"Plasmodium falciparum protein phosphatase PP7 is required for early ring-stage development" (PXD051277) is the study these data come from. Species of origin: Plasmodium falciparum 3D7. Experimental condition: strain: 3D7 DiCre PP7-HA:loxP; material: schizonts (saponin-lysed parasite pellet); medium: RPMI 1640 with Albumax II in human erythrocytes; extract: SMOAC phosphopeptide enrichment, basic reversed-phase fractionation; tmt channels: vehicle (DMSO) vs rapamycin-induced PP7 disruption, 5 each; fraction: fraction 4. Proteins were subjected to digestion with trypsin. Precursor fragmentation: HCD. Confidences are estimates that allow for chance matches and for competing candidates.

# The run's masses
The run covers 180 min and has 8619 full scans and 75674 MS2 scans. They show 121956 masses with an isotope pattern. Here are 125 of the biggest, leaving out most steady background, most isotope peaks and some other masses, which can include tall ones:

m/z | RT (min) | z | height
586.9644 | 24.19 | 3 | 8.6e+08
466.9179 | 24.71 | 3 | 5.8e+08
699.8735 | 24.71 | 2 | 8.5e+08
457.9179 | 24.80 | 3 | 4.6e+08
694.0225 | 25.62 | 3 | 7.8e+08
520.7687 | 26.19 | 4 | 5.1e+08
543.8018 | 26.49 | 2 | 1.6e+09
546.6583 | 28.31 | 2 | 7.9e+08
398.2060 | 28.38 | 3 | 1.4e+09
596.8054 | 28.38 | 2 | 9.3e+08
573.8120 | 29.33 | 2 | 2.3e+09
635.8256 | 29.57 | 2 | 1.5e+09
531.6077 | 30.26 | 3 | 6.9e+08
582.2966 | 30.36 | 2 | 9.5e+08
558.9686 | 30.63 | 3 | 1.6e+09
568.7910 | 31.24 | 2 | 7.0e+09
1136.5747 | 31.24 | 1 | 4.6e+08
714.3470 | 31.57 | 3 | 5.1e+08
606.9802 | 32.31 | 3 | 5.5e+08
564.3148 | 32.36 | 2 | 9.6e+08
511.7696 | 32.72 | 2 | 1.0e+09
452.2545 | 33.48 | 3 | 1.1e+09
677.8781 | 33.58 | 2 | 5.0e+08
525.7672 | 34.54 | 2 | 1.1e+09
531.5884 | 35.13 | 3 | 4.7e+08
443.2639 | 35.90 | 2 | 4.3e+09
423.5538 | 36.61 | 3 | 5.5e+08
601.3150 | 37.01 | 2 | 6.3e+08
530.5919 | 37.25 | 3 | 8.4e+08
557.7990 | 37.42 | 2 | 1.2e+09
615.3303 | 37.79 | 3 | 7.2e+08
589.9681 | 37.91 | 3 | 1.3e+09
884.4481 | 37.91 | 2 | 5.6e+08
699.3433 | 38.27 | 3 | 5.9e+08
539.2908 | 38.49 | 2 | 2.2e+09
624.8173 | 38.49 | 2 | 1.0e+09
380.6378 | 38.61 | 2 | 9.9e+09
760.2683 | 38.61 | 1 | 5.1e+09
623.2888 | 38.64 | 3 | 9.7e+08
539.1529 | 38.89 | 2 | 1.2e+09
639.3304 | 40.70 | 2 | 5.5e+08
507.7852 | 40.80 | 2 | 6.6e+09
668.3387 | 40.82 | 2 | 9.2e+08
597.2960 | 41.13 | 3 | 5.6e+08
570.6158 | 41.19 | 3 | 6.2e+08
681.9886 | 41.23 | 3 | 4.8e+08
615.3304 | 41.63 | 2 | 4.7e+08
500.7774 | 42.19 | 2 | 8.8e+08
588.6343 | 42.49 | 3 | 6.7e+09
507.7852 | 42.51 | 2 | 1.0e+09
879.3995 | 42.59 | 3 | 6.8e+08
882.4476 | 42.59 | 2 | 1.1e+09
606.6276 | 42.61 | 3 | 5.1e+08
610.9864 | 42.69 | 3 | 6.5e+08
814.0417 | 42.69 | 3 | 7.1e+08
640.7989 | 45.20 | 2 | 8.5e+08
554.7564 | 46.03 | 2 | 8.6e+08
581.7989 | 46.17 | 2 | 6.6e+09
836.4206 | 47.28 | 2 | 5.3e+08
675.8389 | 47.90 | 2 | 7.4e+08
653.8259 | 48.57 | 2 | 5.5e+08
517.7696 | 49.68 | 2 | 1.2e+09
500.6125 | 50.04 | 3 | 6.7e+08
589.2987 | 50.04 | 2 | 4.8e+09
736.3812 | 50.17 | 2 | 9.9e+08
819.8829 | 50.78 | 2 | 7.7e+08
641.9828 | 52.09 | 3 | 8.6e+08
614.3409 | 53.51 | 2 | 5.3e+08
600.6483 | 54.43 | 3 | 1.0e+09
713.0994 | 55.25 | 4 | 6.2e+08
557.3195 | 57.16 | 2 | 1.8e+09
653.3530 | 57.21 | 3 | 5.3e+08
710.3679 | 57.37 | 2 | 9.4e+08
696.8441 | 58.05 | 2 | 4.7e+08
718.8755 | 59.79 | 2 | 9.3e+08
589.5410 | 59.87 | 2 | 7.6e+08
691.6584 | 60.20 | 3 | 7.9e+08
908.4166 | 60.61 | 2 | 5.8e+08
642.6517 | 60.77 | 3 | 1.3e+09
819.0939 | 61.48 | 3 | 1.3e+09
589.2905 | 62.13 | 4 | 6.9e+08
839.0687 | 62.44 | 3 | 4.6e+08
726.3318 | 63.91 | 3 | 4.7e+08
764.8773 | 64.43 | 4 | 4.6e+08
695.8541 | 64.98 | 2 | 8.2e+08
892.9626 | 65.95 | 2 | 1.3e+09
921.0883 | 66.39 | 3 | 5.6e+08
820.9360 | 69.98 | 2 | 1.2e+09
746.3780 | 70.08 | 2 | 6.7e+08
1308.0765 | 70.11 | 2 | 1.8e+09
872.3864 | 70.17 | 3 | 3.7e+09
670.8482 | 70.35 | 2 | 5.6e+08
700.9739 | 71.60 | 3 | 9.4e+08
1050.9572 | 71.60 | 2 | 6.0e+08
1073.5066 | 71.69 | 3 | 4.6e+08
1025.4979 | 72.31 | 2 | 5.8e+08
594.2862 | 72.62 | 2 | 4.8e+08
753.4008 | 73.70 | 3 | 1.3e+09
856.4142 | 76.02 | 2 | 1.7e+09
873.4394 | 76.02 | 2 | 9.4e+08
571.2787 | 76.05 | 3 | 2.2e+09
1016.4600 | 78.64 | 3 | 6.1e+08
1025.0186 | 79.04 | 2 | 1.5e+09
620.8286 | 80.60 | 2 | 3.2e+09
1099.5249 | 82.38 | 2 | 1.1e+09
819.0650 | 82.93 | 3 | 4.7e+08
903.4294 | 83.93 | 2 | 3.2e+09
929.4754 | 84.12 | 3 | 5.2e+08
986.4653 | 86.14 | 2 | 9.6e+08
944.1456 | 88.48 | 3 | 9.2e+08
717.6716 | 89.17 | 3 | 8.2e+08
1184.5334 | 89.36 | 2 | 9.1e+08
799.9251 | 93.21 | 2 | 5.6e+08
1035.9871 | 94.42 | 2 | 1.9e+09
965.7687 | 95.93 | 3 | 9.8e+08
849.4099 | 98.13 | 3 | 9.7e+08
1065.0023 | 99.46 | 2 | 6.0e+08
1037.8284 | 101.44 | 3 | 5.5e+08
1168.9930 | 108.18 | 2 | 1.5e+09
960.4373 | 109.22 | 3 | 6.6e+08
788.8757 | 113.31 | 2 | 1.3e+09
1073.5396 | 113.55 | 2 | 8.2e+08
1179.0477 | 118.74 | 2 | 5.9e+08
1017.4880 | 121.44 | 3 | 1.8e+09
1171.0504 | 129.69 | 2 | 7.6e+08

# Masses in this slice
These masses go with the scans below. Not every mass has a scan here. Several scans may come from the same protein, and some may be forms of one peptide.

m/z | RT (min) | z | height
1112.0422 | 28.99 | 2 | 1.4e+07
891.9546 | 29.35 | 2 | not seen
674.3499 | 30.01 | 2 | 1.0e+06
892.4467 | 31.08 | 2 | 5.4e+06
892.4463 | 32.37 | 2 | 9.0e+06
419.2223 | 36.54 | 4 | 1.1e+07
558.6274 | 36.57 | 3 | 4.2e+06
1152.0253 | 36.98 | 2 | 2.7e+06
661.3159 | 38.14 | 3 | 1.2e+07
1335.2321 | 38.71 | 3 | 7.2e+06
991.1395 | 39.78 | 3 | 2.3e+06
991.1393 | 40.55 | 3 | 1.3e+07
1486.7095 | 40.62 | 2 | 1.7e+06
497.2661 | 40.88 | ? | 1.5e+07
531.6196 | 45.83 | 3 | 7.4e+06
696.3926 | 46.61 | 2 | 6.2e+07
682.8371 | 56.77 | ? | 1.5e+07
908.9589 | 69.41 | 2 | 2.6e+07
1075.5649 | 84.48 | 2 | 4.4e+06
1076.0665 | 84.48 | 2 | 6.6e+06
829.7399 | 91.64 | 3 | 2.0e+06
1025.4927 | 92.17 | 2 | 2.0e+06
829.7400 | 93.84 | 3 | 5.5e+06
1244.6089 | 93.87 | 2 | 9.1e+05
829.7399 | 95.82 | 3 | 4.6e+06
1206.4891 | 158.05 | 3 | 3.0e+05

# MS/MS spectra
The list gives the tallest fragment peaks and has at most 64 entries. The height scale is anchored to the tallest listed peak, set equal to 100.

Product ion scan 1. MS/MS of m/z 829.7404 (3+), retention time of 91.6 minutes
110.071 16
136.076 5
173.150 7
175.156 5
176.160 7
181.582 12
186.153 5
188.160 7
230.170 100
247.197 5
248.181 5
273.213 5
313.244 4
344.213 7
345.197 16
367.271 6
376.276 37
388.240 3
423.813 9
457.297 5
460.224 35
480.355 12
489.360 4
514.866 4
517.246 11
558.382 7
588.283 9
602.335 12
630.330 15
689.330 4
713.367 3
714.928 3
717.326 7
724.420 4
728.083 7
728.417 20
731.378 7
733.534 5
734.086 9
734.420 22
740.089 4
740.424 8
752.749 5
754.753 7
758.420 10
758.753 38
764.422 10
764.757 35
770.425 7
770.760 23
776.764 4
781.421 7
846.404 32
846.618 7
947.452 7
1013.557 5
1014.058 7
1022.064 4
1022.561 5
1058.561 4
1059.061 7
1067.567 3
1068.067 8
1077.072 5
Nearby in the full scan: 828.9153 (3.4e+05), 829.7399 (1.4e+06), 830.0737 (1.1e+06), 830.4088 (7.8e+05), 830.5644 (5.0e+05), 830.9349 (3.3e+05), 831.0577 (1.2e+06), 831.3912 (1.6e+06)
Sequence: [TMT6plex]-DDGLTDTC[Carbamidomethyl]S[Phospho]SS[Phospho]ILK[TMT6plex]K[TMT6plex], probability 0.70; [TMT6plex]-DDGLTDTC[Carbamidomethyl]S[Phospho]S[Phospho]SILK[TMT6plex]K[TMT6plex], probability 0.10; [TMT6plex]-DDGLTDTC[Carbamidomethyl]SS[Phospho]S[Phospho]ILK[TMT6plex]K[TMT6plex], probability 0.10
Localization is not certain.
Peak labels under the best match: {"intact tag": 230.170, "y1": 376.276, "b2": 460.224, "b6": 846.404, "b1": 345.197, "b4": 630.330, "a4": 602.335, "y4++": 480.355, "b3": 517.246, "y3++": 423.813, "b7": 947.452, "y6-H3PO4++": 558.382, "y3": 846.618, "b5": 731.378, "y2++": 367.271, "y2": 733.534, "y5-H3PO4++": 514.866, "b5-H2O": 713.367}

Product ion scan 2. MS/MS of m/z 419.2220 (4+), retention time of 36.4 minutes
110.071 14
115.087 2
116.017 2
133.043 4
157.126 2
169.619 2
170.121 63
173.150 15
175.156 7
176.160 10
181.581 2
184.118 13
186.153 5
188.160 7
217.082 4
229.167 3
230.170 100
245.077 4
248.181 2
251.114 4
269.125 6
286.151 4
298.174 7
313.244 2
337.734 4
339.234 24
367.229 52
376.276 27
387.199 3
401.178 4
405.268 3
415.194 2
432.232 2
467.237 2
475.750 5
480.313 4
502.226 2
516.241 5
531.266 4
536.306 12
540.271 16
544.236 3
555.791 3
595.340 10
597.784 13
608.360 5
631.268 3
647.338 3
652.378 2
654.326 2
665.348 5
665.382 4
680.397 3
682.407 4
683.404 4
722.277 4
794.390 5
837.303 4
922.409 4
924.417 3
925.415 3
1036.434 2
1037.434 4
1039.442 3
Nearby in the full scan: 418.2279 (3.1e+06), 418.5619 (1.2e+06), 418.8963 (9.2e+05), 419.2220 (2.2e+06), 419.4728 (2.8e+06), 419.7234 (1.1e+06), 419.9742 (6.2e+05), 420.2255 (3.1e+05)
Sequence: [TMT6plex]-HLDEREEC[Carbamidomethyl]K[TMT6plex], probability 0.99
Peak labels: {"intact tag": 230.170, "b1": 367.229, "y1": 376.276, "a1": 339.234, "y6++": 540.271, "imm H": 110.071, "b1++": 184.118, "y7++": 597.784, "y2": 536.306, "b3": 595.340, "b3++": 298.174, "y3": 665.348, "y5++": 475.750, "y4": 794.390, "y6-H2O++": 531.266, "imm C(cam)": 133.043, "int DER": 401.178, "b2": 480.313, "int EREE": 544.236, "y3-H2O": 647.338, "b5-NH3++": 432.232, "int ERE": 415.194, "y8++": 654.326, "y5-NH3++": 467.237}

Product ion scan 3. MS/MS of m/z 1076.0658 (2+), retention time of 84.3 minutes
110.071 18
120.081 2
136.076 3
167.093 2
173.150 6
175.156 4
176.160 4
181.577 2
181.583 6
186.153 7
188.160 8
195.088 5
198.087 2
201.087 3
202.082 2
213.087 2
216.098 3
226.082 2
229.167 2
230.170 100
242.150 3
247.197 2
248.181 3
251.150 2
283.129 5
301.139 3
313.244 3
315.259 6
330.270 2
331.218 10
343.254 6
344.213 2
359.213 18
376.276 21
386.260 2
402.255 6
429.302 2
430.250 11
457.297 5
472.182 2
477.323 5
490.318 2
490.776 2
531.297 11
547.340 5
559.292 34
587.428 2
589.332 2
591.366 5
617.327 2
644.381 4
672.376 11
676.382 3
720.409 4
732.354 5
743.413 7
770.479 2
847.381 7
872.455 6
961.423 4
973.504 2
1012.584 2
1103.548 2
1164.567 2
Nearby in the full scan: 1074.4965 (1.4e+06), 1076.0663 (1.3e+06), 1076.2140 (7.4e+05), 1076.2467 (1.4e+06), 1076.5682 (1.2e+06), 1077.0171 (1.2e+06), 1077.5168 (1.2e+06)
Sequence: [TMT6plex]-EAEIAETENTLENTK[TMT6plex] isolated at M+1, probability 0.99
Peak labels: {"intact tag": 230.170, "b3": 559.292, "y1": 376.276, "b1": 359.213, "b4": 672.376, "b2": 430.250, "a3": 531.297, "a1": 331.218, "b5": 743.413, "a2": 402.255, "b6": 872.455, "y2": 477.323, "y3": 591.366, "y4": 720.409, "a4": 644.381, "b7": 973.504}

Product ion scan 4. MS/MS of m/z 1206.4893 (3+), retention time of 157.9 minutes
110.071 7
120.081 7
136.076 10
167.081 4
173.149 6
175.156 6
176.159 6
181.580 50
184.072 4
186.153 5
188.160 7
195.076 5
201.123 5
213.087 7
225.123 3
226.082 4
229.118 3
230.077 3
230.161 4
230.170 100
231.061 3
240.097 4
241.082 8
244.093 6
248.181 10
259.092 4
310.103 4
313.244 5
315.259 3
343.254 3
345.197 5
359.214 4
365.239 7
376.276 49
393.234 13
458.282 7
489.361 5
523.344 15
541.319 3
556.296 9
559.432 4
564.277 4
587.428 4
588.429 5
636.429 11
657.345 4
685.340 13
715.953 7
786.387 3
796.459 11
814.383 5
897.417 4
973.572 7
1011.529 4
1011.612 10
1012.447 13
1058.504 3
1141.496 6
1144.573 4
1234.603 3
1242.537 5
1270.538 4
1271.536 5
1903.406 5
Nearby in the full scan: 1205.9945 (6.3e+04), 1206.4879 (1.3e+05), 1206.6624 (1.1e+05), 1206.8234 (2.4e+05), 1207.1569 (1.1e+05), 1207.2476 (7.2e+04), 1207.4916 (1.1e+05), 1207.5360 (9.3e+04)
Sequence: [TMT6plex]-YYEET[Phospho]DEEES[Phospho]NNNDIDDEDLC[Carbamidomethyl]LFK[TMT6plex], probability 0.99
Peak labels: {"intact tag": 230.170, "y1": 376.276, "y2": 523.344, "b1": 393.234, "b3": 685.340, "b6-H3PO4": 1012.447, "y4": 796.459, "y3": 636.429, "imm Y": 136.076, "b2": 556.296, "a1": 365.239, "imm F": 120.081, "b7-H3PO4": 1141.496, "b4": 814.383, "b8-H3PO4 M+1": 1271.536, "a3": 657.345, "b5-H3PO4": 897.417, "b8-H3PO4": 1270.538, "a4": 786.387}

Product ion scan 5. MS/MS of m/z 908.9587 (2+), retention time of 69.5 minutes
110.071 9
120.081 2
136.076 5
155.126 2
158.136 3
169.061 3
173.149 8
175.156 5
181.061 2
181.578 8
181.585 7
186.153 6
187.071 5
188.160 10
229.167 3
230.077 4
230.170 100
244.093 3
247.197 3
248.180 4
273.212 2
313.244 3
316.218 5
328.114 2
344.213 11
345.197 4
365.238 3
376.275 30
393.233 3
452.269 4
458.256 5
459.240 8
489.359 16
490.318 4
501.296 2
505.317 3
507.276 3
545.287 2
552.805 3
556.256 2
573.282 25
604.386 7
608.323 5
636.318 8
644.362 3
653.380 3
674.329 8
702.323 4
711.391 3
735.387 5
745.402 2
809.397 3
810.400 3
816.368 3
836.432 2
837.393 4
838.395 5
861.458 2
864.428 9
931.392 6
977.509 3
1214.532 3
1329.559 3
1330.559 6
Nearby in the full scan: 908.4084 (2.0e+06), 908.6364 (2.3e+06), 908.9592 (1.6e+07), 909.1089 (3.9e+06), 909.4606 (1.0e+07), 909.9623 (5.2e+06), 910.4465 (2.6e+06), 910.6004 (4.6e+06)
Sequence: [TMT6plex]-NNDTYFNDDIK[TMT6plex], probability 0.99
Peak labels: {"intact tag": 230.170, "y1": 376.275, "b3": 573.282, "y2": 489.359, "b1": 344.213, "b4": 674.329, "y3": 604.386, "b2": 458.256, "imm Y": 136.076, "a1": 316.218, "b5": 837.393, "a5": 809.397, "b3-NH3": 556.256, "imm F": 120.081, "a3": 545.287}

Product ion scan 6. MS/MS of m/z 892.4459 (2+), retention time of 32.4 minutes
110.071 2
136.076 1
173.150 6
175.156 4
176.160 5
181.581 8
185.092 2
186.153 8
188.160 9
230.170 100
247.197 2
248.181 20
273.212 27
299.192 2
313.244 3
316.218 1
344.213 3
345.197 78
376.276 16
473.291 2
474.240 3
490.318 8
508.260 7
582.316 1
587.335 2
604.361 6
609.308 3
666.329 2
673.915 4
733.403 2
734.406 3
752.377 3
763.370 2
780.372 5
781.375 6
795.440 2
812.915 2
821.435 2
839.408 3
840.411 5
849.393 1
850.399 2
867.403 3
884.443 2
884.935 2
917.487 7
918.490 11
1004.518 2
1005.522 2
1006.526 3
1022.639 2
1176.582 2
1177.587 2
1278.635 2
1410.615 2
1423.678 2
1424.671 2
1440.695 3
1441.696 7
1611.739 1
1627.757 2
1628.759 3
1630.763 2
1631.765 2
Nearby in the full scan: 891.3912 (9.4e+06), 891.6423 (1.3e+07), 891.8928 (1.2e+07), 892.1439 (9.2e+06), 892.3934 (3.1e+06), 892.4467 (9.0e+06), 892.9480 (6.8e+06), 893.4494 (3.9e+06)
Sequence: [TMT6plex]-N[Deamidated]YTGNSPSENNK[TMT6plex], probability 0.98
Peak labels: {"intact tag": 230.170, "b1": 345.197, "y1": 376.276, "y2": 490.318, "y6": 917.487, "b2": 508.260, "y3": 604.361, "b5": 780.372, "b6": 867.403, "a6": 839.408, "b3": 609.308, "a5": 752.377, "y7 M+2": 1006.526, "y7 M+1": 1005.522, "y4": 733.403, "y7": 1004.518, "y2-NH3": 473.291, "y3-NH3": 587.335, "b4": 666.329, "b6-H2O M+1": 850.399, "b6-H2O": 849.393, "imm Y": 136.076}

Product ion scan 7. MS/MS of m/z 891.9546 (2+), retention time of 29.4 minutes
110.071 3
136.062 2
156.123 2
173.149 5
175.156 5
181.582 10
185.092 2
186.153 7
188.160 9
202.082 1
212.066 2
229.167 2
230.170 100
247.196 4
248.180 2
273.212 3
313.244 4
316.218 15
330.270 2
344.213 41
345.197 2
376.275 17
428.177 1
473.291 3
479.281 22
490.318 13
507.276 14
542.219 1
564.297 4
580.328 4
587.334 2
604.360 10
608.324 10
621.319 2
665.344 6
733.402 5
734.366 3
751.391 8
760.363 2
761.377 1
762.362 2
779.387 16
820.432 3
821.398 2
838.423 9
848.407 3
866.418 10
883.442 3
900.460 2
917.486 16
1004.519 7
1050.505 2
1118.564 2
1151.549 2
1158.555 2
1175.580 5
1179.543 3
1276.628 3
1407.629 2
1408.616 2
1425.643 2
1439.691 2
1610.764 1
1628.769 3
Relative to scan 6, this peptide measures about 0.98 Da lighter. The peaks in common include that scan's y1, y2, y3, y4, y6 and y7. Moved by the same mass: that scan's b1 to 344.213, b2 to 507.276, b3 to 608.324, b4 to 665.344, b5 to 779.387.
Sequence: [TMT6plex]-NYTGNSPSENNK[TMT6plex], probability 0.99
Peak labels: {"intact tag": 230.170, "b1": 344.213, "a2": 479.281, "y1": 376.275, "b5": 779.387, "y6": 917.486, "a1": 316.218, "b2": 507.276, "y2": 490.318, "y3": 604.360, "b3": 608.324, "b6": 866.418, "a6": 838.423, "a5": 751.391, "y7": 1004.519, "b4": 665.344, "y4": 733.402, "y9": 1175.580, "a3": 580.328, "y5": 820.432, "y10": 1276.628, "p-NH3++": 883.442, "y2-NH3": 473.291, "b6-H2O": 848.407, "b9": 1179.543, "a9": 1151.549, "y8": 1118.564, "y9-NH3": 1158.555, "y11": 1439.691, "int SP": 185.092, "b8": 1050.505, "y6-NH3": 900.460, "b5-NH3": 762.362, "y3-NH3": 587.334, "b11": 1407.629, "b5-H2O": 761.377, "int PSENN": 542.219, "int PSEN": 428.177, "int NS": 202.082}

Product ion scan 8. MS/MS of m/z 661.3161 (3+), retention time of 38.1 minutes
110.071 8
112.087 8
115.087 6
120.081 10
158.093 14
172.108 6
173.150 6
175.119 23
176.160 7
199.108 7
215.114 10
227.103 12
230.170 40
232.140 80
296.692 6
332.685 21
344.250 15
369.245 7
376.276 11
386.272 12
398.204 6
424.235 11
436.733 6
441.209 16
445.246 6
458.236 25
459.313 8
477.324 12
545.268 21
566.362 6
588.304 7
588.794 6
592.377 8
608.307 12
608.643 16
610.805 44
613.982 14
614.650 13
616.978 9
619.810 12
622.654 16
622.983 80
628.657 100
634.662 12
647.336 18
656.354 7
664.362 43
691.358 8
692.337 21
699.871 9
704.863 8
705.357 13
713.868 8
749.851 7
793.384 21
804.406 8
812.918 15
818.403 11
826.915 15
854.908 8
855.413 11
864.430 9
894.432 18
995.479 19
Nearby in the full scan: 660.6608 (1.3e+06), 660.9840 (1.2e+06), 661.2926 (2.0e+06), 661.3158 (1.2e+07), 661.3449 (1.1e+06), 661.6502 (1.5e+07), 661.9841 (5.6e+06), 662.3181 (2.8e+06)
Sequence: [TMT6plex]-RYDS[Phospho]RTTTFSPEGR, probability 0.98
Peak labels: {"p-H3PO4+++": 628.657, "y2": 232.140, "y11-H3PO4++": 610.805, "b3": 664.362, "intact tag": 230.170, "y4": 458.236, "y1": 175.119, "y6": 692.337, "y5": 545.268, "y7": 793.384, "b3++": 332.685, "y9": 995.479, "b3-NH3": 647.336, "y8": 894.432, "y4-NH3": 441.209, "b12-H3PO4++": 826.915, "y1-NH3": 158.093, "int PE": 227.103, "b1": 386.272, "y2-NH3": 215.114, "imm F": 120.081, "b10-H3PO4++": 713.868, "imm R-NH3": 112.087, "y13-H3PO4++": 749.851, "int PE-CO": 199.108, "b5-H3PO4++": 445.246}

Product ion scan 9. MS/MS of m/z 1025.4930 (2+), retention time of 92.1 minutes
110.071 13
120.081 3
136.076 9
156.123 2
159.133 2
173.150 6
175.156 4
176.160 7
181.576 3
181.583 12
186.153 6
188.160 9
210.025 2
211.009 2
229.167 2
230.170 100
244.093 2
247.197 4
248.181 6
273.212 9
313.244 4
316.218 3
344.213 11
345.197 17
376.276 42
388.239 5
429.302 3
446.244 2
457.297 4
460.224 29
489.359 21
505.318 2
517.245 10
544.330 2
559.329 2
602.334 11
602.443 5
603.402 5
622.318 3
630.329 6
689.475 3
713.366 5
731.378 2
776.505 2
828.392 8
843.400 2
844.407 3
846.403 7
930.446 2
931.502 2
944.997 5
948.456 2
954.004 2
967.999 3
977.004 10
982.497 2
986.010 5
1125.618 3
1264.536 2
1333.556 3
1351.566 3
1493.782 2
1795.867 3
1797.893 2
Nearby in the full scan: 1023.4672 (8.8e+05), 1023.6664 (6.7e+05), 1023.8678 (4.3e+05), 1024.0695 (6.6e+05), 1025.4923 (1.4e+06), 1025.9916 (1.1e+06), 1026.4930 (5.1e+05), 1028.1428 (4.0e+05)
Sequence: [TMT6plex]-DDGLTDT[Phospho]C[Carbamidomethyl]SSSILK[TMT6plex], probability 0.60; [TMT6plex]-DDGLTDTC[Carbamidomethyl]S[Phospho]SSILK[TMT6plex], probability 0.35
Localization is not certain.
Peak labels under the best match: {"intact tag": 230.170, "y1": 376.276, "b2": 460.224, "y2": 489.359, "b1": 345.197, "a4": 602.334, "b3": 517.245, "b6-H2O": 828.392, "b6": 846.403, "b4": 630.329, "b5-H2O": 713.366, "y3": 602.443, "y4": 689.475, "y5": 776.505, "b5": 731.378}

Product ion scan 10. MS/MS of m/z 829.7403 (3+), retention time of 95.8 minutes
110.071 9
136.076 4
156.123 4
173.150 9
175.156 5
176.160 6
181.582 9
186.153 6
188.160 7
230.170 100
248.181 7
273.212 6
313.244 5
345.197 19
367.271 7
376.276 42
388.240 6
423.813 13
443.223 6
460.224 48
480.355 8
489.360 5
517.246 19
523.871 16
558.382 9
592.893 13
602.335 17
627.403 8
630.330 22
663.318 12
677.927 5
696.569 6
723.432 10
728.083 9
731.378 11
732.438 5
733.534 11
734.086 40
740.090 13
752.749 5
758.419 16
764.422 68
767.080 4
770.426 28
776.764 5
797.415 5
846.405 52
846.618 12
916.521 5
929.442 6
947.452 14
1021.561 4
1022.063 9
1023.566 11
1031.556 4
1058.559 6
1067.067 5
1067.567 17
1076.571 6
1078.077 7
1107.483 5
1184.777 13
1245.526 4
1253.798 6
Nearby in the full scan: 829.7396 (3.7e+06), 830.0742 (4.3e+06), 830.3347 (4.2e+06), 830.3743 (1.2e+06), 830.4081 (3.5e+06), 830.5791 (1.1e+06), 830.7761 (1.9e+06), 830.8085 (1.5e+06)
Sequence: [TMT6plex]-DDGLTDTC[Carbamidomethyl]S[Phospho]S[Phospho]SILK[TMT6plex]K[TMT6plex], probability 0.85; [TMT6plex]-DDGLTDTC[Carbamidomethyl]S[Phospho]SS[Phospho]ILK[TMT6plex]K[TMT6plex], probability 0.10
Localization is not certain.
Peak labels under the best match: {"intact tag": 230.170, "b6": 846.405, "b2": 460.224, "y1": 376.276, "b4": 630.330, "b1": 345.197, "b3": 517.246, "a4": 602.335, "y5++": 523.871, "b7": 947.452, "y3++": 423.813, "y3": 846.618, "b5": 731.378, "y2": 733.534, "y6-H3PO4++": 558.382, "y4++": 480.355, "y2++": 367.271, "y11++": 929.442, "b8": 1107.483}

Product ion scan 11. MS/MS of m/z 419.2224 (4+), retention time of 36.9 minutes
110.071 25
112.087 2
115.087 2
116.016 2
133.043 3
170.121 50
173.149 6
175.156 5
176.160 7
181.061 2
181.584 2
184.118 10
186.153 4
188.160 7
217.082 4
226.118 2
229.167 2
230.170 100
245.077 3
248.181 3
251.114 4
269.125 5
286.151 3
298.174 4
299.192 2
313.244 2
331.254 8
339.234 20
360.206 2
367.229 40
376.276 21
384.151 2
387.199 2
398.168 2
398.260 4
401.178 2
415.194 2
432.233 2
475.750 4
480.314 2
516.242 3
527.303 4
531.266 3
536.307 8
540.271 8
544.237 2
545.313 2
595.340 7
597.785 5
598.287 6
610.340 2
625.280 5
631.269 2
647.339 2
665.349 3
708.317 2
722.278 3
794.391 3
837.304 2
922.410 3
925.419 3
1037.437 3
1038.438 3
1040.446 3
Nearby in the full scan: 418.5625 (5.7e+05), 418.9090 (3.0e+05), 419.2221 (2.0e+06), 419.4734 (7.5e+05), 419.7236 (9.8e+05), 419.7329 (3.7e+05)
The same precursor as scan 2. Shared peaks include that scan's b3++, y1, y2, y3, y4, y5++, y6++ and y7++.
Sequence: [TMT6plex]-HLDEREEC[Carbamidomethyl]K[TMT6plex], probability 0.99
Peak labels: {"intact tag": 230.170, "b1": 367.229, "imm H": 110.071, "y1": 376.276, "a1": 339.234, "b1++": 184.118, "y6++": 540.271, "y2": 536.307, "b3": 595.340, "y7++ M+1": 598.287, "y7++": 597.785, "b3++": 298.174, "y5++": 475.750, "y3": 665.349, "y4": 794.391, "y6-H2O++": 531.266, "imm C(cam)": 133.043, "int DER": 401.178, "int ERE": 415.194, "b5-NH3++": 432.233, "y3-H2O": 647.339, "b2": 480.314, "int EREE": 544.237, "imm R-NH3": 112.087}

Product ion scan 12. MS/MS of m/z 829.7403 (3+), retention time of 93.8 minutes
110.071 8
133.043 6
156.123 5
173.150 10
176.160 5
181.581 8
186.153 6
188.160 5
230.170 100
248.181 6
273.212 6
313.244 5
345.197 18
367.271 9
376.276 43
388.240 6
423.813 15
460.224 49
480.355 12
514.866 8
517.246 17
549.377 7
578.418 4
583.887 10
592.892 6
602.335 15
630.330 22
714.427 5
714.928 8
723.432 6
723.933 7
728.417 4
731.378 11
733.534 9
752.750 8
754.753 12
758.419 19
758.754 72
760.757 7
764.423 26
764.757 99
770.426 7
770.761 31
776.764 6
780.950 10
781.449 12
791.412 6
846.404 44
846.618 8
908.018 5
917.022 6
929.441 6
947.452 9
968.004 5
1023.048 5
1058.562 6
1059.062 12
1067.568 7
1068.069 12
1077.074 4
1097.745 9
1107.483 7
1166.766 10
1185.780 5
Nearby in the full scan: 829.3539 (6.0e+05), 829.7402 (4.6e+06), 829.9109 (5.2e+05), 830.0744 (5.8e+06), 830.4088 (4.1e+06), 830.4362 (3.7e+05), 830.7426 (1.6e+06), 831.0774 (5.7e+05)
The same precursor as scan 10, but 2 min earlier. A modification may sit on another residue here, which would move the fragments between the two sites. Recurring here: scan 10's b8, y1, y2, y2++, y3, y3++, y4++ and y11++.
Sequence: [TMT6plex]-DDGLTDTC[Carbamidomethyl]SS[Phospho]S[Phospho]ILK[TMT6plex]K[TMT6plex], probability 0.70; [TMT6plex]-DDGLTDTC[Carbamidomethyl]S[Phospho]SS[Phospho]ILK[TMT6plex]K[TMT6plex], probability 0.25; [TMT6plex]-DDGLTDTC[Carbamidomethyl]S[Phospho]S[Phospho]SILK[TMT6plex]K[TMT6plex], probability 0.05
Localization is not certain.
Peak labels under the best match: {"intact tag": 230.170, "b2": 460.224, "b6": 846.404, "y1": 376.276, "b4": 630.330, "b1": 345.197, "b3": 517.246, "y3++": 423.813, "a4": 602.335, "y4++": 480.355, "b5": 731.378, "y2": 733.534, "b7": 947.452, "y2++": 367.271, "y5-H3PO4++": 514.866, "y3": 846.618, "b8": 1107.483, "y11++": 929.441, "imm C(cam)": 133.043}

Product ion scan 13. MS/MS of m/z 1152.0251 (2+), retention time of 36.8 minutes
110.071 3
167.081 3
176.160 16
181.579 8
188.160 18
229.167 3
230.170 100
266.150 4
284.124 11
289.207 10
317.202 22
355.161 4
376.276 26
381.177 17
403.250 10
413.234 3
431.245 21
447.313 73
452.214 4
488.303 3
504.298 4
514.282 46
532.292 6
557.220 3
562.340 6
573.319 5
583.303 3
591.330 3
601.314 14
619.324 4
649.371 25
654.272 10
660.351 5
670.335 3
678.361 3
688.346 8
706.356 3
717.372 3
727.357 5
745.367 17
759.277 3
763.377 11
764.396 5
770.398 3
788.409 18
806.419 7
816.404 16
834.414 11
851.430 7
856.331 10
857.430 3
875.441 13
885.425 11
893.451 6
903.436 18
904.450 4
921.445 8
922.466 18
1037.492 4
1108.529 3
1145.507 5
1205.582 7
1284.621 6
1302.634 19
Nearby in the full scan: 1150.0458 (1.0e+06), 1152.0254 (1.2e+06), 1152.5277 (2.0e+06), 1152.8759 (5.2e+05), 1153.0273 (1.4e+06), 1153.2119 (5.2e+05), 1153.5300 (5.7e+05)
Sequence: [TMT6plex]-SNTSSGAS[Phospho]PPADASDSDAK[TMT6plex], probability 0.99
Peak labels: {"intact tag": 230.170, "y2": 447.313, "b3-H2O": 514.282, "y1": 376.276, "y4": 649.371, "b1": 317.202, "b2": 431.245, "y11": 1302.634, "b8-H3PO4": 903.436, "y7": 922.466, "int PPAD": 381.177, "b6-H2O": 745.367, "b7-H2O": 816.404, "b4-H2O": 601.314, "b6": 763.377, "int PAD": 284.124, "b7": 834.414, "a2": 403.250, "a1": 289.207, "b5-H2O": 688.346, "y6": 851.430, "y10": 1205.582, "a7": 806.419, "y3": 562.340, "b3": 532.292, "y11-H2O": 1284.621, "y5": 764.396, "a3": 504.298, "b4": 619.324, "int PPA": 266.150, "int PPADA": 452.214, "y8": 1037.492, "int PADA": 355.161, "y7-H2O": 904.450, "int PADASD": 557.220, "y9": 1108.529, "b5": 706.356, "b2-H2O": 413.234, "a5": 678.361, "a4": 591.330}

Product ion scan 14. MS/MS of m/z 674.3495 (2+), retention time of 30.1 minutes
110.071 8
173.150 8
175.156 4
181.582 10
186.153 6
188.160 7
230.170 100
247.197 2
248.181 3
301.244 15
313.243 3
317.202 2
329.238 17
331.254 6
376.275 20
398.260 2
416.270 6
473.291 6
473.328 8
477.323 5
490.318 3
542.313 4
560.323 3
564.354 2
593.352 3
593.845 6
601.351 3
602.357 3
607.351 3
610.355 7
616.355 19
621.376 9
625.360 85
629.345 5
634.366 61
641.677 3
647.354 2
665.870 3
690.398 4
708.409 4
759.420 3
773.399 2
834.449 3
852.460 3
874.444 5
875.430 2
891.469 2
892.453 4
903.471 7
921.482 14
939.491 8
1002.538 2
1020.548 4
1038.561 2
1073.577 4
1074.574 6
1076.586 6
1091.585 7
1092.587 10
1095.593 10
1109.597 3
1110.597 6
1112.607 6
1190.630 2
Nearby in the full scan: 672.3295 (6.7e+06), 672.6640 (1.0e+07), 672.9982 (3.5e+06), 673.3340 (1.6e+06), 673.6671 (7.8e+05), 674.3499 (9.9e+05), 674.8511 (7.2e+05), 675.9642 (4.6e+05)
Sequence: [TMT6plex]-VSGSS[Phospho]GSTK[TMT6plex], probability 0.55; [TMT6plex]-VSGS[Phospho]SGSTK[TMT6plex], probability 0.40
Localization is not certain.
Peak labels under the best match: {"intact tag": 230.170, "p-H3PO4++": 625.360, "y1": 376.275, "b1": 329.238, "a1": 301.244, "y8-H3PO4": 921.482, "y4": 621.376, "b2": 416.270, "b3": 473.291, "y2": 477.323, "b8-H3PO4": 874.444, "b5-H3PO4": 629.345, "b4-H2O": 542.313, "y5-H3PO4": 690.398, "b4": 560.323, "y7-H3PO4": 834.449, "y3": 564.354, "b2-H2O": 398.260, "b7-H3PO4": 773.399}

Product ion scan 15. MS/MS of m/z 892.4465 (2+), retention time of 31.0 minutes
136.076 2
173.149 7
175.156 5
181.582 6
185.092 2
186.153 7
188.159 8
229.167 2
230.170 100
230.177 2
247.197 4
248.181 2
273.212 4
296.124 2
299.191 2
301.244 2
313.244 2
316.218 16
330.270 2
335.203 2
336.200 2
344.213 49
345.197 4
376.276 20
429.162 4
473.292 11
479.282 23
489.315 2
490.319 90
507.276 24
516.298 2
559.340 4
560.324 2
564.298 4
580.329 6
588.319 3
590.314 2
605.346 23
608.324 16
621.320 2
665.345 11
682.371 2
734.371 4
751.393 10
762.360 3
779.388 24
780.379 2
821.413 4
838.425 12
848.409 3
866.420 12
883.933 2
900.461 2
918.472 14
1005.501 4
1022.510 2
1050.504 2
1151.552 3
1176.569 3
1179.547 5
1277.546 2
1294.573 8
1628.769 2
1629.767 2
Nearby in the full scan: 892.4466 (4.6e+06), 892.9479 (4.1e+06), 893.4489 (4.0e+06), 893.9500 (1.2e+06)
Against scan 7, the neutral mass is about 0.98 Da heavier. The peaks in common include scan 7's b3, b4, b5, b6, b8, b9, y1 and y2. Shifted by that mass: that scan's y3 to 605.346, y5 to 821.413, y6 to 918.472, y7 to 1005.501, y9 to 1176.569.
Sequence: [TMT6plex]-NYTGNSPSEN[Deamidated]NK[TMT6plex], probability 0.99
Peak labels: {"intact tag": 230.170, "y2": 490.319, "b1": 344.213, "b5": 779.388, "b2": 507.276, "y3": 605.346, "a2": 479.282, "y1": 376.276, "b3": 608.324, "a1": 316.218, "y6": 918.472, "b6": 866.420, "a6": 838.425, "y2-NH3": 473.292, "b4": 665.345, "a5": 751.393, "b10": 1294.573, "a3": 580.329, "b9": 1179.547, "y7": 1005.501, "int PSEN[Deamidated]": 429.162, "y5": 821.413, "y3-NH3": 588.319, "y9": 1176.569, "b5-NH3": 762.360, "b6-H2O": 848.409, "a9": 1151.552, "b8": 1050.504, "b10-NH3": 1277.546, "y6-H2O": 900.461, "a8": 1022.510, "imm Y": 136.076, "int SP": 185.092, "p-NH3++": 883.933, "b3-H2O": 590.314}

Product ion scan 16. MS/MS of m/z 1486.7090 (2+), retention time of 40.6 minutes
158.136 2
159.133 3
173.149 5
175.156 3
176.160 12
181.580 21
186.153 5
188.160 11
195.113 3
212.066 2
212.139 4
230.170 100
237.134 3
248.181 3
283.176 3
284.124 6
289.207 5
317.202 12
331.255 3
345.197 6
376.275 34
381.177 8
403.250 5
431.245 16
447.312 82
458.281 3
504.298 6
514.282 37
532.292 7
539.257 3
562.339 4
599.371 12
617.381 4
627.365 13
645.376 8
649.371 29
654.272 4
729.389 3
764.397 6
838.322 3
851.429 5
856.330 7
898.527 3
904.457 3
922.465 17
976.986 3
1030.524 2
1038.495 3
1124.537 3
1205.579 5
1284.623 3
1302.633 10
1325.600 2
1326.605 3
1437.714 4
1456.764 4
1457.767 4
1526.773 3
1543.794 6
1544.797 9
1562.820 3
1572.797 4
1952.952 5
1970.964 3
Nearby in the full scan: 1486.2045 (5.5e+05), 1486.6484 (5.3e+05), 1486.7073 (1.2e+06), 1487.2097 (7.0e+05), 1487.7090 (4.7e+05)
Sequence: [TMT6plex]-SNTLPRSNTSSGAS[Phospho]PPADASDSDAK[TMT6plex] isolated at M+1, probability 0.50; [TMT6plex]-SNTLPRS[Phospho]NTSSGASPPADASDSDAK[TMT6plex] isolated at M+1, probability 0.10; [TMT6plex]-SNTLPRSNTS[Phospho]SGASPPADASDSDAK[TMT6plex] isolated at M+1, probability 0.10; [TMT6plex]-SNTLPRSN[Deamidated]T[Phospho]SSGASPPADASDSDAK[TMT6plex], probability 0.10
Peak labels under the best match: {"intact tag": 230.170, "y2": 447.312, "b3-H2O": 514.282, "y1": 376.275, "y4": 649.371, "y7": 922.465, "b2": 431.245, "b4-H2O": 627.365, "b1": 317.202, "y11": 1302.633, "int PPAD": 381.177, "b4": 645.376, "b3": 532.292, "int PAD": 284.124, "a3": 504.298, "y5": 764.397, "y10": 1205.579, "a1": 289.207, "y6": 851.429, "a2": 403.250, "a4": 617.381, "y3": 562.339, "y11-H2O": 1284.623, "y7-H2O": 904.457, "int PP": 195.113, "b6": 898.527}

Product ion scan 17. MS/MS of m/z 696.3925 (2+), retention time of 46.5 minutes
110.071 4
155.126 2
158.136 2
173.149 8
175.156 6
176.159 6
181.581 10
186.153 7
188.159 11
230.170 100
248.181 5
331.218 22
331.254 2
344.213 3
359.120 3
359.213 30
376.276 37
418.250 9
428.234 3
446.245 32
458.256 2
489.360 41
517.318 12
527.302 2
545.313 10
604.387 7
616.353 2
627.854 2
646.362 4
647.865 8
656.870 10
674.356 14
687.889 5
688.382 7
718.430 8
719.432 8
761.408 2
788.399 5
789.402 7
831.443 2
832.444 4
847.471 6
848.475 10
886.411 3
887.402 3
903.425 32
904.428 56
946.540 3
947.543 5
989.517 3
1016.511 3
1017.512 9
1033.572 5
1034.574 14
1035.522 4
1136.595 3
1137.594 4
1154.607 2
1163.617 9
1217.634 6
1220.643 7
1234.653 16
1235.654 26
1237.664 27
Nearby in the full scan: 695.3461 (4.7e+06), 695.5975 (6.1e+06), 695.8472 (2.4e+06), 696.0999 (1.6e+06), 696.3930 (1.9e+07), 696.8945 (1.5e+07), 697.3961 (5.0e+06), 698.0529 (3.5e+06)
Sequence: [TMT6plex]-ESVENDIK[TMT6plex], probability 0.99
Peak labels: {"intact tag": 230.170, "y2": 489.360, "y1": 376.276, "b2": 446.245, "b6": 903.425, "b1": 359.213, "a1": 331.218, "b4": 674.356, "a3": 517.318, "b3": 545.313, "a2": 418.250, "y4": 718.430, "y3": 604.387, "y5": 847.471, "b5": 788.399, "y7": 1033.572, "a4": 646.362, "int END": 359.120, "b2-H2O": 428.234, "b7": 1016.511, "y6": 946.540, "b3-H2O": 527.302}

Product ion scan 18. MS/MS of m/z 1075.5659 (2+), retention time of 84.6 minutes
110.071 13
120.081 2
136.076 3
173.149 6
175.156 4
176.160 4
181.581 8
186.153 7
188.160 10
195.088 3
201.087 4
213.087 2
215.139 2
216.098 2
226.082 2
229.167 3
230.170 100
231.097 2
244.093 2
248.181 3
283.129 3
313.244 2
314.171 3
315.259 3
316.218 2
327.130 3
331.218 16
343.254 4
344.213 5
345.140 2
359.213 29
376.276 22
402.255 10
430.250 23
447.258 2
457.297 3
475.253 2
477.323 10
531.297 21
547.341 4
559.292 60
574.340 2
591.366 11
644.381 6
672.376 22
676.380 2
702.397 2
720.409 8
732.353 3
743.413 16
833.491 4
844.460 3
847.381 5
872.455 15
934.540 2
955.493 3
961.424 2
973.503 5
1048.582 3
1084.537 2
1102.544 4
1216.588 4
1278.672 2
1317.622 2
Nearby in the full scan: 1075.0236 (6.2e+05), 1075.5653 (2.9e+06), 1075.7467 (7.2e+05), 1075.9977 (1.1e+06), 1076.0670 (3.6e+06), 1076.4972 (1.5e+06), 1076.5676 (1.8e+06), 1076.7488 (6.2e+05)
Sequence: [TMT6plex]-EAEIAETENTLENTK[TMT6plex], probability 0.99
Peak labels: {"intact tag": 230.170, "b3": 559.292, "b1": 359.213, "b2": 430.250, "b4": 672.376, "y1": 376.276, "a3": 531.297, "a1": 331.218, "b5": 743.413, "b6": 872.455, "y3": 591.366, "a2": 402.255, "y2": 477.323, "y4": 720.409, "a4": 644.381, "b7": 973.503, "b8": 1102.544, "y5": 833.491, "int AE": 201.087, "b9": 1216.588, "a6": 844.460, "b7-H2O": 955.493, "int AEI": 314.171, "int TEN-H2O": 327.130, "y7": 1048.582, "y6": 934.540, "int NT": 216.098, "int TEN": 345.140, "y3-NH3": 574.340, "y9": 1278.672, "y4-H2O": 702.397, "int ET-H2O": 213.087, "b8-H2O": 1084.537, "int EN": 244.093, "int ET": 231.097, "int TL": 215.139, "int EN-H2O": 226.082}

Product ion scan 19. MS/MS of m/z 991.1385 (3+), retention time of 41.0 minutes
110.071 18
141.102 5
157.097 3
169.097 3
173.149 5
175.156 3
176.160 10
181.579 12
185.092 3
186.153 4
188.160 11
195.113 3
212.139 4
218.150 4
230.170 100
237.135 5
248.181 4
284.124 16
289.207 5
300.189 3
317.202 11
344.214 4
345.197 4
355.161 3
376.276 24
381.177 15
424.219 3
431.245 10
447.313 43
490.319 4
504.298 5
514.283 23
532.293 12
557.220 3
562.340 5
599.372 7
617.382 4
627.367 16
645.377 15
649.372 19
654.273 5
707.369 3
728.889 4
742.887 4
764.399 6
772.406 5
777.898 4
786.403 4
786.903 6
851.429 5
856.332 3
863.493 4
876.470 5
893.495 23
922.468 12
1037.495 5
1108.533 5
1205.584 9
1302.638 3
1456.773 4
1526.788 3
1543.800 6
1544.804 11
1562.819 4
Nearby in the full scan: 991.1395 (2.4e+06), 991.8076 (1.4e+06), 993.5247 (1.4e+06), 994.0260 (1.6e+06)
Sequence: [TMT6plex]-SNTLPRSNTS[Phospho]SGASPPADASDSDAK[TMT6plex], probability 0.35; [TMT6plex]-SNTLPRSNTSS[Phospho]GASPPADASDSDAK[TMT6plex], probability 0.30; [TMT6plex]-SNTLPRSNT[Phospho]SSGASPPADASDSDAK[TMT6plex], probability 0.15; [TMT6plex]-SNTLPRS[Phospho]NTSSGASPPADASDSDAK[TMT6plex], probability 0.15
Localization is not certain.
Peak labels under the best match: {"intact tag": 230.170, "y2": 447.313, "y1": 376.276, "b3-H2O": 514.283, "y4": 649.372, "b4-H2O": 627.367, "int PAD": 284.124, "int PPAD": 381.177, "b4": 645.377, "b3": 532.293, "y7": 922.468, "b1": 317.202, "b2": 431.245, "y10": 1205.584, "y5": 764.399, "b14-H3PO4++ M+1": 786.903, "y6": 851.429, "a1": 289.207, "int PA-CO": 141.102, "a3": 504.298, "y9": 1108.533, "y3": 562.340, "y8": 1037.495, "b13-H3PO4++": 742.887, "a4": 617.382, "b14-H3PO4++": 786.403, "int PA": 169.097, "b12-H3PO4++": 707.369, "y11": 1302.638, "int PP": 195.113, "int SP-CO": 157.097, "int PADA": 355.161, "int SP": 185.092, "int PADASD": 557.220}

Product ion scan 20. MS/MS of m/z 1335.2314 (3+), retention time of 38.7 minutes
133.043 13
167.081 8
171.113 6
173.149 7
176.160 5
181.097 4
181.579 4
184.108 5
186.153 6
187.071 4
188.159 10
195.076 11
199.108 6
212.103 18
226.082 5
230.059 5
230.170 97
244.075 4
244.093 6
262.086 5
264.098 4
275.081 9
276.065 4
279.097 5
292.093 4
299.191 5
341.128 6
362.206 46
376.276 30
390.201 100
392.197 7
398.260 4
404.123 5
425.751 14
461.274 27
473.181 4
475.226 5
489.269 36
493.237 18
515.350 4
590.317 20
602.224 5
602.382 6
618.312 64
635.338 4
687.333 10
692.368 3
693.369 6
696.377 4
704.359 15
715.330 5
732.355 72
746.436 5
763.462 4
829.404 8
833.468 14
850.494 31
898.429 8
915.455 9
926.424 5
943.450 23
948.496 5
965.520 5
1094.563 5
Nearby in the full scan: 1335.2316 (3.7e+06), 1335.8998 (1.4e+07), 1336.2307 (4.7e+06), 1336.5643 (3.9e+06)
Sequence: [TMT6plex]-C[Carbamidomethyl]VENPNPTC[Carbamidomethyl]NENNGGC[Carbamidomethyl]DADATC[Carbamidomethyl]TEEDSGSSRK[TMT6plex], probability 0.90
Peak labels: {"b1": 390.201, "intact tag": 230.170, "b4": 732.355, "b3": 618.312, "a1": 362.206, "b2": 489.269, "y6": 850.494, "y1": 376.276, "a2": 461.274, "b6": 943.450, "a3": 590.317, "int NP": 212.103, "a4": 704.359, "y6++": 425.751, "y6-NH3": 833.468, "imm C(cam)": 133.043, "a6": 915.455, "int C[Carbamidomethyl]N": 275.081, "b5": 829.404, "int PT": 199.108, "y3-NH3": 602.382, "int EN": 244.093, "int PT-CO": 171.113, "b4-NH3": 715.330, "y8": 1094.563, "y7": 965.520, "int EN-H2O": 226.082, "int TC[Carbamidomethyl]": 262.086, "y5-NH3": 746.436, "int NP-CO": 184.108, "y7-NH3": 948.496, "int PTC[Carbamidomethyl]NE": 602.224, "int C[Carbamidomethyl]NE": 404.123, "b6-NH3": 926.424, "int C[Carbamidomethyl]D": 276.065, "int NPTC[Carbamidomethyl]": 473.181, "y2-NH3": 515.350, "y5": 763.462, "int DA": 187.071, "int TC[Carbamidomethyl]-H2O": 244.075, "int PT-H2O": 181.097}

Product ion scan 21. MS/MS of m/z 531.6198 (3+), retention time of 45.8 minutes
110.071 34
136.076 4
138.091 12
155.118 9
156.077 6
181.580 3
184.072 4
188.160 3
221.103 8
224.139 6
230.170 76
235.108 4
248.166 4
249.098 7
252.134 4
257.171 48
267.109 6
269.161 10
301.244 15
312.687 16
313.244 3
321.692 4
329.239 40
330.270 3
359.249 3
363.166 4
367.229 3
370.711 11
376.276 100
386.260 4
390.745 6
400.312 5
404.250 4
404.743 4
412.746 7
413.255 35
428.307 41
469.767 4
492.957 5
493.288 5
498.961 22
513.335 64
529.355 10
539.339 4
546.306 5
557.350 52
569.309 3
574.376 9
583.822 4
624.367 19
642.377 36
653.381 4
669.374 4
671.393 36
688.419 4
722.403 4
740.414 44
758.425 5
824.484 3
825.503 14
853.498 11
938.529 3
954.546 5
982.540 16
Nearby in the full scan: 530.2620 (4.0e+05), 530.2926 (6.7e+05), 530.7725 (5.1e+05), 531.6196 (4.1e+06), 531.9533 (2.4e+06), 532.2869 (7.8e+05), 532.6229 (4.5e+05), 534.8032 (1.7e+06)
Sequence: [TMT6plex]-VVENS[Phospho]IEHK[TMT6plex], probability 0.99
Peak labels: {"y1": 376.276, "intact tag": 230.170, "y2": 513.335, "b3": 557.350, "y2++": 257.171, "b5-H3PO4": 740.414, "b2": 428.307, "b1": 329.239, "b4": 671.393, "y3": 642.377, "imm H": 110.071, "p-H3PO4+++": 498.961, "y3-H2O": 624.367, "y3-H2O++": 312.687, "b7-H3PO4": 982.540, "a1": 301.244, "b6-H3PO4": 853.498, "a3": 529.355, "int EH-H2O": 249.098, "y5-H3PO4++": 412.746, "int EH": 267.109, "a2": 400.312, "y6-H3PO4++": 469.767, "y3++": 321.692, "b3-H2O": 539.339, "y8-H3PO4++": 583.822, "b4-H2O": 653.381, "y5-H3PO4": 824.484, "y6-H3PO4": 938.529, "y1-NH3": 359.249}

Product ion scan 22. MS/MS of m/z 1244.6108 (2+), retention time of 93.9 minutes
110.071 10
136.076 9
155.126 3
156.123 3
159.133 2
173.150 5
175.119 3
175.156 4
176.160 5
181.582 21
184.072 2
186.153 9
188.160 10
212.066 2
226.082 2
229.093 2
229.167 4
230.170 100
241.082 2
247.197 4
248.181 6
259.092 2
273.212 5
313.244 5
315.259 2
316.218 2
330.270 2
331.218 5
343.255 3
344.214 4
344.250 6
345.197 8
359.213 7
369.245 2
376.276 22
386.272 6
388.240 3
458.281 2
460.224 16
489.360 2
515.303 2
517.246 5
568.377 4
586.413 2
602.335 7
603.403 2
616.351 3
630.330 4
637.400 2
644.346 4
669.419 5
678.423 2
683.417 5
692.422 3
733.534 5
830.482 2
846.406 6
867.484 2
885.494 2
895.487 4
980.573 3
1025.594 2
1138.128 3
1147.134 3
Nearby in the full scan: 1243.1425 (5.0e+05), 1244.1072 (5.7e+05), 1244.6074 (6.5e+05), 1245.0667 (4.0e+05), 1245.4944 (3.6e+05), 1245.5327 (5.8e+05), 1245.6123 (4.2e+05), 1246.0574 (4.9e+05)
Sequence: [TMT6plex]-DDGLTDTC[Carbamidomethyl]SS[Phospho]S[Phospho]ILK[TMT6plex]K[TMT6plex] isolated at M+1, probability 0.20; [TMT6plex]-DDGLTDTC[Carbamidomethyl]S[Phospho]SS[Phospho]ILK[TMT6plex]K[TMT6plex] isolated at M+1, probability 0.20; [TMT6plex]-DDGLTDTC[Carbamidomethyl]S[Phospho]S[Phospho]SILK[TMT6plex]K[TMT6plex] isolated at M+1, probability 0.15; [TMT6plex]-DDGLTDT[Phospho]C[Carbamidomethyl]SSS[Phospho]ILK[TMT6plex]K[TMT6plex] isolated at M+1, probability 0.05
Localization is not certain.
Peak labels under the best match: {"intact tag": 230.170, "y1": 376.276, "b2": 460.224, "b1": 345.197, "a4": 602.335, "b6": 846.406, "y2": 733.534, "b3": 517.246, "b4": 630.330}

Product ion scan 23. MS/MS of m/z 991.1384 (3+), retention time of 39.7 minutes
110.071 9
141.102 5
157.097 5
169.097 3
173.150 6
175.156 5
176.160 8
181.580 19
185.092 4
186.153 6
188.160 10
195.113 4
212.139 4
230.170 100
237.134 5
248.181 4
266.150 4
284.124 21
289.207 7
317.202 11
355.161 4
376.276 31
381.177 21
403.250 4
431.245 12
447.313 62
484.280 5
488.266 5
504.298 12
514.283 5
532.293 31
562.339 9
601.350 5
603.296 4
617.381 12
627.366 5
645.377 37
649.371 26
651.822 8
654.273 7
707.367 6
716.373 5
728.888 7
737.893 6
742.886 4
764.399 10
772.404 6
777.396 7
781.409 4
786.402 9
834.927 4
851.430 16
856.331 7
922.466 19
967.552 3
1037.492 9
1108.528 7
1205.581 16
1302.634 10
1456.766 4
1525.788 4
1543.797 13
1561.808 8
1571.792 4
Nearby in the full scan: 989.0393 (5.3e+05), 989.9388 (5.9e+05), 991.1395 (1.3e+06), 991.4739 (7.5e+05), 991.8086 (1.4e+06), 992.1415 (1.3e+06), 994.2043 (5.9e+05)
Against scan 13, this peptide measures about 668.36 Da heavier. Shared peaks include scan 13's y4, y5, y6, y7, y8, y9, y10 and y11.
Sequence: [TMT6plex]-SNTLPRS[Phospho]NTSSGASPPADASDSDAK[TMT6plex], probability 0.75; [TMT6plex]-SNTLPRSNTS[Phospho]SGASPPADASDSDAK[TMT6plex], probability 0.10; [TMT6plex]-SNTLPRSNTSS[Phospho]GASPPADASDSDAK[TMT6plex], probability 0.05
Localization is not certain.
Peak labels under the best match: {"intact tag": 230.170, "y2": 447.313, "b4": 645.377, "b3": 532.293, "y1": 376.276, "y4": 649.371, "int PAD": 284.124, "int PPAD": 381.177, "y7": 922.466, "y10": 1205.581, "y6": 851.430, "a3": 504.298, "b2": 431.245, "a4": 617.381, "b1": 317.202, "y5": 764.399, "y11": 1302.634, "b14-H3PO4++": 786.402, "y3": 562.339, "y8": 1037.492, "y11++": 651.822, "a1": 289.207, "y9": 1108.528, "b12-H3PO4++": 707.367, "b4-H2O": 627.366, "b7-H3PO4++": 484.280, "b3-H2O": 514.283, "int PA-CO": 141.102, "int SP-CO": 157.097, "int PP": 195.113, "int PPA": 266.150, "b13-H3PO4++": 742.886, "int SP": 185.092, "b14-H3PO4": 1571.792, "int PADA": 355.161, "b15-H3PO4++": 834.927, "a2": 403.250, "y10++": 603.296, "int PA": 169.097, "b7-H3PO4": 967.552}

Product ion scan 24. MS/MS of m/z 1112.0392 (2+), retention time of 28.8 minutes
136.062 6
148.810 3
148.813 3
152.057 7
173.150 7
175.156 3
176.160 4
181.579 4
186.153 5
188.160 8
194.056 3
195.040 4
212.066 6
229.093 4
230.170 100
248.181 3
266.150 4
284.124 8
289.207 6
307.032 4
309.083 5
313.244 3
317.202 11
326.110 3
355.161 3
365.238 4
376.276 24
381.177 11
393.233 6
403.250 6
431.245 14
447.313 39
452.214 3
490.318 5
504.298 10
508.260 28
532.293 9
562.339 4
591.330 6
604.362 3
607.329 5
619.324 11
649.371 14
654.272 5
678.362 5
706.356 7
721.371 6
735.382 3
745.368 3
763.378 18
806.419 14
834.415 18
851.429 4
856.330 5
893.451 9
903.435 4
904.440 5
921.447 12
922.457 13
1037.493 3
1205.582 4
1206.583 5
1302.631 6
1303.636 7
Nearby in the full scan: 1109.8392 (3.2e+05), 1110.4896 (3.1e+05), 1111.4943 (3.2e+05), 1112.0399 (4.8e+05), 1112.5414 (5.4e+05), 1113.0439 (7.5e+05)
Relative to scan 13, the neutral mass is about 79.97 Da lighter. Shared peaks include scan 13's y1, y2, y3, y4, y6, y8, y10 and y11.
Sequence: [TMT6plex]-SNTSSGASPPADASDSDAK[TMT6plex], probability 0.99
Peak labels: {"intact tag": 230.170, "y2": 447.313, "y1": 376.276, "b6": 763.378, "b7": 834.415, "b2": 431.245, "y4": 649.371, "a7": 806.419, "b8 M+1": 922.457, "b8": 921.447, "b1": 317.202, "int PPAD": 381.177, "b4": 619.324, "a3": 504.298, "b3": 532.293, "a8": 893.451, "int PAD": 284.124, "b5": 706.356, "y11 M+1": 1303.636, "a2": 403.250, "y11": 1302.631, "a4": 591.330, "a1": 289.207, "y10 M+1": 1206.583, "a5": 678.362, "b8-H2O M+1": 904.440, "y10": 1205.582, "b8-H2O": 903.435, "y6": 851.429, "y3": 562.339, "int PPA": 266.150, "y8": 1037.493, "b6-H2O": 745.368, "int PADA": 355.161, "a6": 735.382, "int PPADA": 452.214}

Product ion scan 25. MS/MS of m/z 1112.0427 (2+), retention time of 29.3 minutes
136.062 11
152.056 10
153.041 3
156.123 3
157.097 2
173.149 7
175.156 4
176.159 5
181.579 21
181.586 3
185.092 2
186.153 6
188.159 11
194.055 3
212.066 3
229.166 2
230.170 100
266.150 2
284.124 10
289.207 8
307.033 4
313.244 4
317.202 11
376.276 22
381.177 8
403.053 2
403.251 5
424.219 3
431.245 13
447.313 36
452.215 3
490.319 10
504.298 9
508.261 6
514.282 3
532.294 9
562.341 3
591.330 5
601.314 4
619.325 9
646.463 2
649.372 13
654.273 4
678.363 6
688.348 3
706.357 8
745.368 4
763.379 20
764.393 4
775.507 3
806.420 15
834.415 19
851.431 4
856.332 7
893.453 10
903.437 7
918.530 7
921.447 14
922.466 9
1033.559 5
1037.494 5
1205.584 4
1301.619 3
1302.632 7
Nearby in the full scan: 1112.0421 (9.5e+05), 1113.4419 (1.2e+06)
The same precursor as scan 24. The peaks in common include scan 24's y1, y2, y3, y4, y6, y8, y10 and y11.
Sequence: [TMT6plex]-SNTSSGASPPADASDSDAK[TMT6plex], probability 0.99
Peak labels: {"intact tag": 230.170, "y2": 447.313, "y1": 376.276, "b6": 763.379, "b7": 834.415, "a7": 806.420, "b8": 921.447, "y4": 649.372, "b2": 431.245, "b1": 317.202, "int PAD": 284.124, "a8": 893.453, "y7": 922.466, "b4": 619.325, "a3": 504.298, "b3": 532.294, "b5": 706.357, "int PPAD": 381.177, "a1": 289.207, "y11": 1302.632, "b8-H2O": 903.437, "a5": 678.363, "y8": 1037.494, "a2": 403.251, "a4": 591.330, "y6": 851.431, "y10": 1205.584, "b6-H2O": 745.368, "y5": 764.393, "b4-H2O": 601.314, "int PPADA": 452.215, "b5-H2O": 688.348, "b3-H2O": 514.282, "y3": 562.341, "b12": 1301.619, "int PPA": 266.150, "int SP-CO": 157.097, "int SP": 185.092}

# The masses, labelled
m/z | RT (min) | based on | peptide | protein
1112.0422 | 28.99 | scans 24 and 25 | [TMT6plex]-SNTSSGASPPADASDSDAK[TMT6plex] | MSP1
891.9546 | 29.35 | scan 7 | [TMT6plex]-NYTGNSPSENNK[TMT6plex] | MSP1
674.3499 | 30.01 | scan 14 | [TMT6plex]-VSGSS[Phospho]GSTK[TMT6plex] (site uncertain) | MSP1
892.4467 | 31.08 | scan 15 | [TMT6plex]-NYTGNSPSEN[Deamidated]NK[TMT6plex] | MSP1
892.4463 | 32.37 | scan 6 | [TMT6plex]-N[Deamidated]YTGNSPSENNK[TMT6plex] | MSP1
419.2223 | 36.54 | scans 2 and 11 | [TMT6plex]-HLDEREEC[Carbamidomethyl]K[TMT6plex] | MSP1
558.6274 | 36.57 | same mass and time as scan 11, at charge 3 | [TMT6plex]-HLDEREEC[Carbamidomethyl]K[TMT6plex] | MSP1
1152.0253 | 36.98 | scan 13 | [TMT6plex]-SNTSSGAS[Phospho]PPADASDSDAK[TMT6plex] | MSP1
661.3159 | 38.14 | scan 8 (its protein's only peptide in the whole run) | [TMT6plex]-RYDS[Phospho]RTTTFSPEGR | Proteasome subunit alpha type (Q8IDG3) (rests on one peptide)
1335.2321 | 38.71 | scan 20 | [TMT6plex]-C[Carbamidomethyl]VENPNPTC[Carbamidomethyl]NENNGGC[Carbamidomethyl]DADATC[Carbamidomethyl]TEEDSGSSRK[TMT6plex] | MSP1
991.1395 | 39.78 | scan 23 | [TMT6plex]-SNTLPRS[Phospho]NTSSGASPPADASDSDAK[TMT6plex] (site uncertain) | MSP1
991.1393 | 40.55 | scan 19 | [TMT6plex]-SNTLPRSNTS[Phospho]SGASPPADASDSDAK[TMT6plex] (site uncertain) | MSP1
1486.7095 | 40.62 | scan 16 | [TMT6plex]-SNTLPRSNTSSGAS[Phospho]PPADASDSDAK[TMT6plex] isolated at M+1 (uncertain) | MSP1, if the peptide is right
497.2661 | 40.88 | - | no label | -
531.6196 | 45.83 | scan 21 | [TMT6plex]-VVENS[Phospho]IEHK[TMT6plex] | MSP1
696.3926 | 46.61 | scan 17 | [TMT6plex]-ESVENDIK[TMT6plex] | MSP1
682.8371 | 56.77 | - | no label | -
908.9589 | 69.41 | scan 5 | [TMT6plex]-NNDTYFNDDIK[TMT6plex] | MSP1
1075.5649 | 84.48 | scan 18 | [TMT6plex]-EAEIAETENTLENTK[TMT6plex] | MSP1
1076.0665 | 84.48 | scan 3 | [TMT6plex]-EAEIAETENTLENTK[TMT6plex] isolated at M+1 | MSP1
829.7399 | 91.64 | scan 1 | [TMT6plex]-DDGLTDTC[Carbamidomethyl]S[Phospho]SS[Phospho]ILK[TMT6plex]K[TMT6plex] (site uncertain) | Transcription initiation factor IIE subunit alpha, putative (C0H4N3)
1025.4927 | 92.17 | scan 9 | [TMT6plex]-DDGLTDT[Phospho]C[Carbamidomethyl]SSSILK[TMT6plex] (site uncertain) | Transcription initiation factor IIE subunit alpha, putative (C0H4N3)
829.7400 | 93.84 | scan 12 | [TMT6plex]-DDGLTDTC[Carbamidomethyl]SS[Phospho]S[Phospho]ILK[TMT6plex]K[TMT6plex] (site uncertain) | Transcription initiation factor IIE subunit alpha, putative (C0H4N3)
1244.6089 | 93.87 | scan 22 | [TMT6plex]-DDGLTDTC[Carbamidomethyl]SS[Phospho]S[Phospho]ILK[TMT6plex]K[TMT6plex] isolated at M+1 (only a guess) | Transcription initiation factor IIE subunit alpha, putative (C0H4N3), if the peptide is right
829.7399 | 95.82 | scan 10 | [TMT6plex]-DDGLTDTC[Carbamidomethyl]S[Phospho]S[Phospho]SILK[TMT6plex]K[TMT6plex] (site uncertain) | Transcription initiation factor IIE subunit alpha, putative (C0H4N3)
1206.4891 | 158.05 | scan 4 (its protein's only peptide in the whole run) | [TMT6plex]-YYEET[Phospho]DEEES[Phospho]NNNDIDDEDLC[Carbamidomethyl]LFK[TMT6plex] | SNARE protein, putative (Q8IB99) (rests on one peptide)

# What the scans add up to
- Scans 1, 9, 10 and 12: 2 peptides of Transcription initiation factor IIE subunit alpha, putative (PF3D7_0717300, C0H4N3). These scans cover residues 255-269 of its 392 residues. Scan 22 may belong here too.
- Scans 2, 3, 5, 6, 7, 11, 13, 14, 15, 17, 18, 19, 20, 21, 23, 24 and 25: 10 peptides of Merozoite surface protein 1 (MSP1, Q8I0U8). These scans cover residues 114-138, 778-786, 1009-1019, 1118-1132, 1215-1226, 1264-1272, 1432-1439, 1627-1635 and 1647-1678 of its 1720 residues. Scan 16 may belong here too.